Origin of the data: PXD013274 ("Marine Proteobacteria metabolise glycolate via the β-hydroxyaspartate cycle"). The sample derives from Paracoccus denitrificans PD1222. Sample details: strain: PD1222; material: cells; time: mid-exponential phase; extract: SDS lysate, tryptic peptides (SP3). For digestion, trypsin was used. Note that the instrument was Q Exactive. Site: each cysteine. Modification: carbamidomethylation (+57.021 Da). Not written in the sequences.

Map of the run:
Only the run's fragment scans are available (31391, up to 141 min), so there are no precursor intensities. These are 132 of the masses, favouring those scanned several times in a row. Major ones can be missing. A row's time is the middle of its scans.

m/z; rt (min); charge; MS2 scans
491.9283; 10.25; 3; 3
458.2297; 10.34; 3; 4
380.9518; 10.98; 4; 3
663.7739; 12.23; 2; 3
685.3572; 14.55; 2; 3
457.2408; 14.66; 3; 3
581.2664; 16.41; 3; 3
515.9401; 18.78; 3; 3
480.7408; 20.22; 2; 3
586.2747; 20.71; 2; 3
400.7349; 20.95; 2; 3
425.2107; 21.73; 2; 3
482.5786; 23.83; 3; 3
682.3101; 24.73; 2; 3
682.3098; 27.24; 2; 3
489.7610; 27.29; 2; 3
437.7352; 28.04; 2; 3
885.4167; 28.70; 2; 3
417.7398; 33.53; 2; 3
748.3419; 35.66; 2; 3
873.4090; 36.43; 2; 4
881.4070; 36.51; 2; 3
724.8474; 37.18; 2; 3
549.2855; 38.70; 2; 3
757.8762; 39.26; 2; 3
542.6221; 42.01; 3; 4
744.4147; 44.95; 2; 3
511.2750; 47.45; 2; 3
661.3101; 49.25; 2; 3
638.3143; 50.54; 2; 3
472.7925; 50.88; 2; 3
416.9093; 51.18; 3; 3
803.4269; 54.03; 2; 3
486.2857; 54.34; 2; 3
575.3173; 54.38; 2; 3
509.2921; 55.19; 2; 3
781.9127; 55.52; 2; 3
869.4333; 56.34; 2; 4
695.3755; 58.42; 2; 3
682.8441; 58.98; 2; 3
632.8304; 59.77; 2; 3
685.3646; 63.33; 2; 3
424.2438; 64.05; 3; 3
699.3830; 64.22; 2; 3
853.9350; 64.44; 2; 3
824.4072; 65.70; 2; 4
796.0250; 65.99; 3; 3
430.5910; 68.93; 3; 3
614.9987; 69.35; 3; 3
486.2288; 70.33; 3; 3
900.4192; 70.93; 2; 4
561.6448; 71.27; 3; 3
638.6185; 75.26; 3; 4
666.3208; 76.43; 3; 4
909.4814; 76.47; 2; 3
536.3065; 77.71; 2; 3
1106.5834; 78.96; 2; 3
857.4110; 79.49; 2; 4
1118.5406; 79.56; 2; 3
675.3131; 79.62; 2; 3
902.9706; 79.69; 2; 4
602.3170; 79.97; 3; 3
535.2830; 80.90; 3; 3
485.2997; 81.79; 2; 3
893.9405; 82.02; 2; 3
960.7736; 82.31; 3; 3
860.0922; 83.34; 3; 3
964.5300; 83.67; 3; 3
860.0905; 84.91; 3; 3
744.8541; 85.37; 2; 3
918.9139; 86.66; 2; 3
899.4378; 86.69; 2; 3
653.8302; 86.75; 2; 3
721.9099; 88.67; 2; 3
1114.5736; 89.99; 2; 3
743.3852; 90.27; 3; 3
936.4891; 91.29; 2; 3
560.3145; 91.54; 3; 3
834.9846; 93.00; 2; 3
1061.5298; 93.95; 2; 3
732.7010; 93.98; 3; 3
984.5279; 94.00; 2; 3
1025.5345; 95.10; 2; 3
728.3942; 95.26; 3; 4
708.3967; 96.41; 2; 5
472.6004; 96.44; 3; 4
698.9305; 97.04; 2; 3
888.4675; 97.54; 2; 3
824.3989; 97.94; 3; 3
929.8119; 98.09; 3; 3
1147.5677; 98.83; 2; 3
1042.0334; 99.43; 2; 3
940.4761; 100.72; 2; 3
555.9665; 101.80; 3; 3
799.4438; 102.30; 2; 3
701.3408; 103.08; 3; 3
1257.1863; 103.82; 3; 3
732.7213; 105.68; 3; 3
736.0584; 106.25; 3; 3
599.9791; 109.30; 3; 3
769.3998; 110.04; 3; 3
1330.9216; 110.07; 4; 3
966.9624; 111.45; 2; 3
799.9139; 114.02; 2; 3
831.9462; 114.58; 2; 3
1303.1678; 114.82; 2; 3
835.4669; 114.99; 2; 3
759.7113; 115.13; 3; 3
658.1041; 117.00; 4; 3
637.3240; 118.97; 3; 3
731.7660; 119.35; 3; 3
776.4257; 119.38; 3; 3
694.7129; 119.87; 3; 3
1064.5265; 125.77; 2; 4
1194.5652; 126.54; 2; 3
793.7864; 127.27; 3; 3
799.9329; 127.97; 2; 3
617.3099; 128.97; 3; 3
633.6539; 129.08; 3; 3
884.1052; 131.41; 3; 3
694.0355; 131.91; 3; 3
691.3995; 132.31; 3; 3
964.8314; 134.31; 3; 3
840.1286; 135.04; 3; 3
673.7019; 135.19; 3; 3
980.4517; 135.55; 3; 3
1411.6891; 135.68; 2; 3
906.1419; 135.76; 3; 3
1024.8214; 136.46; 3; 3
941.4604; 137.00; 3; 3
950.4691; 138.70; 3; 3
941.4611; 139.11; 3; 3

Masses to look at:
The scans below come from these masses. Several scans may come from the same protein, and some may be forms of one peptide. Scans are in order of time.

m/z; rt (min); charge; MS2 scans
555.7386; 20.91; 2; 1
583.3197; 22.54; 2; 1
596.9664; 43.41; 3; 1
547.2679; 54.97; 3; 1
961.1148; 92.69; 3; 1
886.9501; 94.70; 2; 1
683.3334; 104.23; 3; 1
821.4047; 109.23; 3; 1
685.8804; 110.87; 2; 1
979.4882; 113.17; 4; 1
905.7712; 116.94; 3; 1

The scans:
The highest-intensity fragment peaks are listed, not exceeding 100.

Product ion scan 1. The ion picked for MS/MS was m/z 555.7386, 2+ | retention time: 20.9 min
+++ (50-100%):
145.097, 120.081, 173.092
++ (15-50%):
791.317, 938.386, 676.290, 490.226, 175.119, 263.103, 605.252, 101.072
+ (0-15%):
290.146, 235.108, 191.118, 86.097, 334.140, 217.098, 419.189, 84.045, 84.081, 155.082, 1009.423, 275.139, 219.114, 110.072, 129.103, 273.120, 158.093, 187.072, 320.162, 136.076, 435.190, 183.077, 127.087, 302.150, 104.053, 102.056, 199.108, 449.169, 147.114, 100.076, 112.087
Peptide: TAFDADAEDR 99%
From: Uncharacterized protein (Pden_0553, A1AZH1)
What each peak is:
145.10,a2
120.08,immonium F
173.09,b2
791.32,y7
938.39,y8
676.29,y6
490.23,y4
175.12,y1
263.10,FD internal
605.25,y5
290.15,y2
235.11,FD-CO internal
191.12,AF-CO internal
334.14,AFD internal
419.19,y3
84.05,immonium E-H2O
155.08,b2-H2O
1009.42,y9
219.11,AF internal
273.12,y2-NH3
158.09,y1-NH3
187.07,DA internal
320.16,b3
435.19,b4
302.15,b3-H2O
102.06,immonium E
449.17,FDAD internal
112.09,immonium R-NH3

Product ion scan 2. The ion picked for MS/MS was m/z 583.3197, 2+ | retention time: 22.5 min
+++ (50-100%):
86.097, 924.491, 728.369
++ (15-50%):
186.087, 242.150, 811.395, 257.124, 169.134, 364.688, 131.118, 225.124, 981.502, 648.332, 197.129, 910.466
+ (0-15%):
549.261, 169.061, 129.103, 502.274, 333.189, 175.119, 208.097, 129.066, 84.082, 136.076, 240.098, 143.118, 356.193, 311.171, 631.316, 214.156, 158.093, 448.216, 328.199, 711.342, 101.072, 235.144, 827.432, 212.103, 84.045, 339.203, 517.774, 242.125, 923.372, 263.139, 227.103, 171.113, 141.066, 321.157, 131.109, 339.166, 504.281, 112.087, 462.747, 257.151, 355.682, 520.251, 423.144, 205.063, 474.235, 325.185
Peptide: IQPVPEGAQAR 99%
From: FAD dependent oxidoreductase (Pden_2335, A1B4I2)
What each peak is:
86.10,immonium L/I
924.49,y9
728.37,y7
242.15,b2
257.12,GAQ internal
169.13,PV-CO internal
364.69,y7 2+
225.12,b2-NH3
197.13,PV internal
502.27,y5
175.12,y1
129.07,GA internal
631.32,y6
214.16,a2
158.09,y1-NH3
711.34,y7-NH3
101.07,immonium Q
827.43,y8
84.05,immonium E-H2O
339.20,b3
517.77,y10-H2O 2+
227.10,PE internal
112.09,immonium R-NH3
462.75,y9 2+
355.68,y7-H2O 2+
325.19,QPV internal

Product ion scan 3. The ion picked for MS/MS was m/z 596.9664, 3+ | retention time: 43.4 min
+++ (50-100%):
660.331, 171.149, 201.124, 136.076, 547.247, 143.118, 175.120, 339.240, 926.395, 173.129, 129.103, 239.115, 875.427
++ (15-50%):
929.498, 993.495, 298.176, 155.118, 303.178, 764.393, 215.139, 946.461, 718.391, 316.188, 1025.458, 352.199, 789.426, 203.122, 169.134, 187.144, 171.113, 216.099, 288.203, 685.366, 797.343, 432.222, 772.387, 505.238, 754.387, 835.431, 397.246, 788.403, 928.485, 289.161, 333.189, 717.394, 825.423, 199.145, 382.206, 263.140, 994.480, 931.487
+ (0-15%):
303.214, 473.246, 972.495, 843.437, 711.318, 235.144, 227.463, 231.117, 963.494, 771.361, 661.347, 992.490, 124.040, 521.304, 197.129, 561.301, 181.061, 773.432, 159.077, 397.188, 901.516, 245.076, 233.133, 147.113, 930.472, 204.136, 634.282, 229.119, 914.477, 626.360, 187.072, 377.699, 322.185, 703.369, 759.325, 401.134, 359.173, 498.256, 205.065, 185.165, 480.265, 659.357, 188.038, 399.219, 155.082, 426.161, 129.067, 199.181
Peptide: THLIGYSAASQIDEQR 99%
From: Transcriptional regulator, GntR family (Pden_0240, A1AYL0)
What each peak is:
660.33,y5
136.08,immonium Y
547.25,y4
175.12,y1
239.12,b2
875.43,y7
303.18,y2
946.46,y8
352.20,b3
685.37,b6
432.22,y3
754.39,b7-H2O
835.43,y15-H2O 2+
825.42,b8-H2O
843.44,b8
771.36,y6-NH3
914.48,b9
377.70,b7-H2O 2+
Likely interfering peptide: VVGM[Oxidation]AGVLDSAR (2+), giving b2 199.15, y3 333.19, y5 561.30, y7 717.39, y10 992.49

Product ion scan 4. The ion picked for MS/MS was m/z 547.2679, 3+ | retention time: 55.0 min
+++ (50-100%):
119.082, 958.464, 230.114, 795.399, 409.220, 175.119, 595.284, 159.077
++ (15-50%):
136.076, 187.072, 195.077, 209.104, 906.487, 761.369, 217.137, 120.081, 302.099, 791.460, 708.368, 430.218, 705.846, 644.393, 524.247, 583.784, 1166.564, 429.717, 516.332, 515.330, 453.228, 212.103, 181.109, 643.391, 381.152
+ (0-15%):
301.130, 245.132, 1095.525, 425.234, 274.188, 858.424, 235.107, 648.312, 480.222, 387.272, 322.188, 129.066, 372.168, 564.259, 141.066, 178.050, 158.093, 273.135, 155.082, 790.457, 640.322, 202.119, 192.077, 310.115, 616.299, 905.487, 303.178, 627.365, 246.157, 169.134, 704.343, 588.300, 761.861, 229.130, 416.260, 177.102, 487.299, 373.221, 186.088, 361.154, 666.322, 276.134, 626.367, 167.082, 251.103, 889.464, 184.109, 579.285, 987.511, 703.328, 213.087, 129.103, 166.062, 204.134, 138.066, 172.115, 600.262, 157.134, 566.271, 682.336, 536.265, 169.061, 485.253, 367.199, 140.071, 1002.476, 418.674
Peptide: TQMIAHYSIADYAR 99%
From: Uncharacterized protein (Pden_0553, A1AZH1)
What each peak is:
958.46,y8
230.11,b2
795.40,y7
409.22,y3
175.12,y1
595.28,y5
159.08,AD-CO internal
136.08,immonium Y
187.07,AD internal
209.10,AH internal
761.37,y13-NH3 2+
217.14,MI-CO internal
708.37,y6
705.85,y12 2+
524.25,y4
583.78,y10 2+
1166.56,y10
453.23,MIAH internal
212.10,b2-H2O
181.11,AH-CO internal
301.13,HY internal
245.13,MI internal
1095.53,y9
235.11,YA internal
322.19,IAH internal
372.17,AHY internal
158.09,y1-NH3
273.14,HY-CO internal
640.32,y11 2+
202.12,a2
616.30,b11 2+
246.16,y2
229.13,y2-NH3
361.15,b3
251.10,YS internal
213.09,b2-NH3
682.34,b6
485.25,IAHY internal

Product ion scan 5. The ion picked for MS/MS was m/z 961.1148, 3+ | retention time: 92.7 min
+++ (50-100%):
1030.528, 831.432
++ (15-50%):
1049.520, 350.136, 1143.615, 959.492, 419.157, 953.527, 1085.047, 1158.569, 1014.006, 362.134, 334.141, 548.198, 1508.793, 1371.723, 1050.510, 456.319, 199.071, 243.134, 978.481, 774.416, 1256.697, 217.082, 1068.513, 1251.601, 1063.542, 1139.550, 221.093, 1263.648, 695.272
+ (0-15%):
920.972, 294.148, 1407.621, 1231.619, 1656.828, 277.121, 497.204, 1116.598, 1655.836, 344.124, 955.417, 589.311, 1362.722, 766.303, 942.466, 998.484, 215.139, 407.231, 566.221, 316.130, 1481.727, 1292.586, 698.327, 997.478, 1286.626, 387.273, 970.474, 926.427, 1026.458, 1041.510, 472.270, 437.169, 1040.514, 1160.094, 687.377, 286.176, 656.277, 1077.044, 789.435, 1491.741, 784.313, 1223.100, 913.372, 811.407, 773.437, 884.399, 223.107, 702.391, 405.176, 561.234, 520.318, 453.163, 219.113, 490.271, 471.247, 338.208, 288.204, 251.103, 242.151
Peptide: ESYGEFAAADGQFHDLIAQGSGNELVR 99%
From: Transcriptional regulator, GntR family (Pden_0240, A1AYL0)
What each peak is:
1030.53,y10
831.43,y8
1049.52,y20 2+
350.14,YGE internal
1143.62,y11
959.49,y9
419.16,b4-H2O
1085.05,y21 2+
1158.57,y22 2+
1014.01,y19 2+
362.13,b3-H2O
334.14,GEF internal
548.20,b5-H2O
1508.79,y14
1371.72,y13
199.07,b2-H2O
243.13,EL internal
978.48,y18 2+
774.42,y7
1256.70,y12
217.08,b2
1251.60,y24 2+
221.09,YG internal
695.27,b6-H2O
920.97,y17 2+
1656.83,y15 isotope
277.12,EF internal
497.20,YGEF internal
1655.84,y15
766.30,b7-H2O
942.47,y9-NH3
215.14,EL-CO internal
316.13,GEF-H2O internal
387.27,y3
926.43,b17 2+
437.17,b4
1040.51,y20-H2O 2+
687.38,y6
1491.74,y14-NH3
784.31,b7
1223.10,y23 2+
223.11,SY-CO internal
405.18,GEFA internal
219.11,FA internal
471.25,y9-H2O 2+
251.10,SY internal

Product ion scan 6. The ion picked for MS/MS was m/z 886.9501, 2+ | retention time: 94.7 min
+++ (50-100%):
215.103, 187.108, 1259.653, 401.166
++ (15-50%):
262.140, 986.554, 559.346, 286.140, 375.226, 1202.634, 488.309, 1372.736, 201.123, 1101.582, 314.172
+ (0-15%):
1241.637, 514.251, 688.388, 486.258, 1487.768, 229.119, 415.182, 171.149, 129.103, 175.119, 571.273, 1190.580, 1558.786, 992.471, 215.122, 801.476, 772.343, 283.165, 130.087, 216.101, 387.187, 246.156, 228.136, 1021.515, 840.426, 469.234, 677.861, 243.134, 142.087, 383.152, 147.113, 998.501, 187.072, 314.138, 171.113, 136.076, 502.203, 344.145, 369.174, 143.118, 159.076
Peptide: DVADLGTDGQLEALIDK 99%
From: FAD dependent oxidoreductase (Pden_2335, A1B4I2)
What each peak is:
215.10,b2
187.11,a2
1259.65,y12
401.17,b4
262.14,y2
986.55,y9
559.35,y5
286.14,b3
375.23,y3
1202.63,y11
488.31,y4
1372.74,y13
201.12,DL-CO internal
1101.58,y10
314.17,LEA internal
1241.64,y12-H2O
514.25,b5
688.39,y6
486.26,a5
1487.77,y14
229.12,DL internal
129.10,y1-H2O
571.27,b6
1558.79,y15
801.48,y7
130.09,y1-NH3
387.19,DLGT internal
677.86,y13-H2O 2+
243.13,LE internal
383.15,b4-H2O
147.11,y1
187.07,AD internal
171.11,VA internal
143.12,VA-CO internal
159.08,GT internal

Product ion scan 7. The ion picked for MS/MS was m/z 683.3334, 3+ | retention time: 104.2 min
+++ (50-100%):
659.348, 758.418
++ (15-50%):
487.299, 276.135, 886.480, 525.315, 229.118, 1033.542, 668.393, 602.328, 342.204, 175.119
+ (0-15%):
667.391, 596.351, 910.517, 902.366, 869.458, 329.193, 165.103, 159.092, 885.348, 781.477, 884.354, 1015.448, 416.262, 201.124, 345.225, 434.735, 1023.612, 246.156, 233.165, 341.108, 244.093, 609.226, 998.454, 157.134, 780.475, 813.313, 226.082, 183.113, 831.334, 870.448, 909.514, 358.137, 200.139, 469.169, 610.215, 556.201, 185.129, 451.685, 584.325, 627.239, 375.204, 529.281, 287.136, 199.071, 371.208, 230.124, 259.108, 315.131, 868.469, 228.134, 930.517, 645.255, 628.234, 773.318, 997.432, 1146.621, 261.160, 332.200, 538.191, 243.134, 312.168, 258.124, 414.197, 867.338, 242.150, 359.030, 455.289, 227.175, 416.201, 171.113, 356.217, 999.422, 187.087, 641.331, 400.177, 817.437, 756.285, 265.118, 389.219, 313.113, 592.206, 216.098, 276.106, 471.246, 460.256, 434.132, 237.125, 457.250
Peptide: ENDQSAWALFQVGDAAVAR 99%
From: Uncharacterized protein (Pden_0553, A1AZH1)
What each peak is:
659.35,y7
758.42,y8
487.30,y5
276.14,FQ internal
886.48,y9
1033.54,y10
602.33,y6
175.12,y1
902.37,b8
869.46,y9-NH3
159.09,immonium W
885.35,b8-NH3
884.35,b8-H2O
1015.45,b9
416.26,y4
345.23,y3
434.74,y9-H2O 2+
246.16,y2
233.17,LF-CO internal
341.11,b3-H2O
244.09,b2
157.13,AL-CO internal
813.31,b7-H2O
226.08,b2-H2O
831.33,b7
358.14,NDQ internal
200.14,QV-CO internal
469.17,b4-H2O
556.20,b5-H2O
185.13,AL internal
627.24,b6-H2O
375.20,FQV internal
287.14,QSA internal
371.21,WAL internal
315.13,GDAA internal
868.47,y9-H2O
228.13,QV internal
645.26,b6
997.43,b9-H2O
1146.62,y11
261.16,LF internal
332.20,ALF internal
258.12,AW internal
242.15,AAV internal
171.11,AV internal
641.33,y7-H2O
389.22,LFQ internal
216.10,a2
460.26,ALFQ internal
Likely interfering peptide: DLLLELAAPVPGR (2+), giving b2 229.12, y3 329.19, b3 342.20, b4 455.29, y5 525.32, y6 596.35, y7 667.39, y8 780.48, y9 909.51

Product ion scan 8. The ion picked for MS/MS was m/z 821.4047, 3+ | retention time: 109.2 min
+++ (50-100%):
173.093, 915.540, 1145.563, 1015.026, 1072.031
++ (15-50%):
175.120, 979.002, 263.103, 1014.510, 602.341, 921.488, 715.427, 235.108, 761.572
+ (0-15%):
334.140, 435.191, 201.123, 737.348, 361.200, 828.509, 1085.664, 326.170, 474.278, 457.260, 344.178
Compared with scan 1, the neutral mass is about 1351.73 Da heavier. The peaks in common include scan 1's b2, b4 and y1.
Peptide: TAFDADAEDRGNNGLSLLQLWR 99%
From: Uncharacterized protein (Pden_0553, A1AZH1)
What each peak is:
173.09,b2
915.54,y7
1145.56,y20 2+
1072.03,y19 2+
175.12,y1
979.00,y17 2+
263.10,FD internal
1014.51,y18 2+
602.34,y4
921.49,y16 2+
715.43,y5
235.11,FD-CO internal
334.14,AFD internal
435.19,b4
201.12,LS internal
361.20,y2
828.51,y6
1085.66,y9
474.28,y3
457.26,y3-NH3
344.18,y2-NH3

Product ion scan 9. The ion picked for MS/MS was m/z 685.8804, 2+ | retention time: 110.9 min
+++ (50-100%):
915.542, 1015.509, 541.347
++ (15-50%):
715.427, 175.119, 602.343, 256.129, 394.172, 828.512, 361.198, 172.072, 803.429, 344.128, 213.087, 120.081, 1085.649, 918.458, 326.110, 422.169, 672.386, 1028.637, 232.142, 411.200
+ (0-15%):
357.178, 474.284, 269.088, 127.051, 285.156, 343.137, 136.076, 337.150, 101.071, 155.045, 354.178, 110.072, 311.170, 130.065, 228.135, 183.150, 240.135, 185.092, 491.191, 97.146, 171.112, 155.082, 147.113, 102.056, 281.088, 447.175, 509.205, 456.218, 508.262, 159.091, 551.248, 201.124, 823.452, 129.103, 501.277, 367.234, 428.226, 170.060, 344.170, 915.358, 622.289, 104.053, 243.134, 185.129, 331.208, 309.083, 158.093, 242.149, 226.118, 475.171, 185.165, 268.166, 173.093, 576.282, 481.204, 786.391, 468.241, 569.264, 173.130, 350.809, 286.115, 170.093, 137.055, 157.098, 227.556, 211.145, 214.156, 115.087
Relative to scan 8, the neutral mass is about 1091.45 Da lighter. The peaks in common include that scan's y1, y2, y3, y4, y5, y6, y7 and y9.
Peptide: GNNGLSLLQLWR 99%
From: Uncharacterized protein (Pden_0553, A1AZH1)
What each peak is:
915.54,y7
715.43,y5
175.12,y1
602.34,y4
828.51,y6
361.20,y2
172.07,b2
1085.65,y9
326.11,b4-NH3
474.28,y3
269.09,b3-NH3
285.16,NGL internal
343.14,b4
101.07,immonium Q
155.05,b2-NH3
456.22,b5
159.09,immonium W
428.23,a5
344.17,y2-NH3
158.09,y1-NH3
286.12,b3

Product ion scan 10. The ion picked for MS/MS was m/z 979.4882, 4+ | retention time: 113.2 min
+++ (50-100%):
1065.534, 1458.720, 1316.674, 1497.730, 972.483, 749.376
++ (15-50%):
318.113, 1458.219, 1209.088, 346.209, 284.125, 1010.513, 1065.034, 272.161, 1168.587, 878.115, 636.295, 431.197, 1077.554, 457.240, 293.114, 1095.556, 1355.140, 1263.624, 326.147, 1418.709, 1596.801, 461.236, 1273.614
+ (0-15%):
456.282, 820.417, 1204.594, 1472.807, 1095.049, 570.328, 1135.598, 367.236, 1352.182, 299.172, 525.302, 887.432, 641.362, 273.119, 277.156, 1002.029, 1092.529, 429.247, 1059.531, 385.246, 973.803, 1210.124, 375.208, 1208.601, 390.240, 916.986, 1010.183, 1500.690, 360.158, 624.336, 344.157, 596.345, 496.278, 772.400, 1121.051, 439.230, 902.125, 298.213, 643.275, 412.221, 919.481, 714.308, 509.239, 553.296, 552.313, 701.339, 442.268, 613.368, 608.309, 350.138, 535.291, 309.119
Peptide: GQSALLAMDLPDAPQAFADGLHVVPHADGTVAIGSTSER 99%
From: FAD dependent oxidoreductase (Pden_2335, A1B4I2)
What each peak is:
1458.72,y29 2+ isotope
1316.67,y26 2+
1497.73,y15
972.48,y29 3+
749.38,y7
318.11,AMD internal
1458.22,y29 2+
284.13,PDA internal
272.16,SAL internal
1168.59,y23 2+
878.12,y26 3+
636.30,y6
431.20,LAMD internal
1077.55,y11
457.24,b5
1095.56,y22 2+ isotope
1263.62,y13
326.15,b4-H2O
1596.80,y16
820.42,y8
1204.59,b37 3+
1095.05,y22 2+
570.33,b6
1352.18,y27 2+
887.43,b9
641.36,b7
273.12,b3
1002.03,y20 2+
429.25,a5
1059.53,y21 2+
385.25,SALL internal
1010.18,y30 3+
360.16,MDL internal
624.34,b7-NH3
344.16,b4
772.40,b8
439.23,b5-H2O
298.21,ALL internal
919.48,y9
509.24,PDAPQ internal
553.30,b6-NH3
552.31,b6-H2O
613.37,a7

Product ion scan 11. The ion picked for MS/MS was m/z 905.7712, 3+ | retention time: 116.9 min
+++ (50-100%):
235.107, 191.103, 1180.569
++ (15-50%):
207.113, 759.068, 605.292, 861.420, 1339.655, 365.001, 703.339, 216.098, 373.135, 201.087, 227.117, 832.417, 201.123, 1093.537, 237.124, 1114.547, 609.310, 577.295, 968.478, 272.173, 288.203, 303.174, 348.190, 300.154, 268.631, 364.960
Peptide: AYLEGAAGVFNSQAGVSATAFHFVETA 90%
From: Uncharacterized protein (Pden_0553, A1AZH1)
What each peak is:
235.11,b2
191.10,y2
1180.57,b12
207.11,a2
605.29,b6
703.34,y6
216.10,SQ internal
832.42,b9
1093.54,b11
577.30,a6
348.19,b3
300.15,LEG internal

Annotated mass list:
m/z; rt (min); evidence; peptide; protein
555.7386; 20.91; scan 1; TAFDADAEDR; Uncharacterized protein (A1AZH1)
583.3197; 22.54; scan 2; IQPVPEGAQAR; FAD dependent oxidoreductase (A1B4I2)
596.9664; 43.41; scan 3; THLIGYSAASQIDEQR; Transcriptional regulator, GntR family (A1AYL0)
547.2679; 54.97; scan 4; TQMIAHYSIADYAR; Uncharacterized protein (A1AZH1)
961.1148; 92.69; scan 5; ESYGEFAAADGQFHDLIAQGSGNELVR; Transcriptional regulator, GntR family (A1AYL0)
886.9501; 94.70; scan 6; DVADLGTDGQLEALIDK; FAD dependent oxidoreductase (A1B4I2)
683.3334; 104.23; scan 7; ENDQSAWALFQVGDAAVAR; Uncharacterized protein (A1AZH1)
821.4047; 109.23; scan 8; TAFDADAEDRGNNGLSLLQLWR; Uncharacterized protein (A1AZH1)
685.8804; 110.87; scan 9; GNNGLSLLQLWR; Uncharacterized protein (A1AZH1)
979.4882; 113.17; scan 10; GQSALLAMDLPDAPQAFADGLHVVPHADGTVAIGSTSER; FAD dependent oxidoreductase (A1B4I2)
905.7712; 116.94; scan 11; AYLEGAAGVFNSQAGVSATAFHFVETA; Uncharacterized protein (A1AZH1)

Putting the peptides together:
- Scans 1, 4, 7, 8, 9 and 11: 6 peptides of Uncharacterized protein (Pden_0553, A1AZH1). These scans cover residues 2-15 and 18-85 of its 85 residues.
- Scans 2, 6 and 10: 3 peptides of FAD dependent oxidoreductase (Pden_2335, A1B4I2). These scans cover residues 93-103 and 199-254 of its 338 residues.
- Scans 3 and 5: 2 peptides of Transcriptional regulator, GntR family (Pden_0240, A1AYL0). These scans cover residues 77-92 and 139-165 of its 228 residues.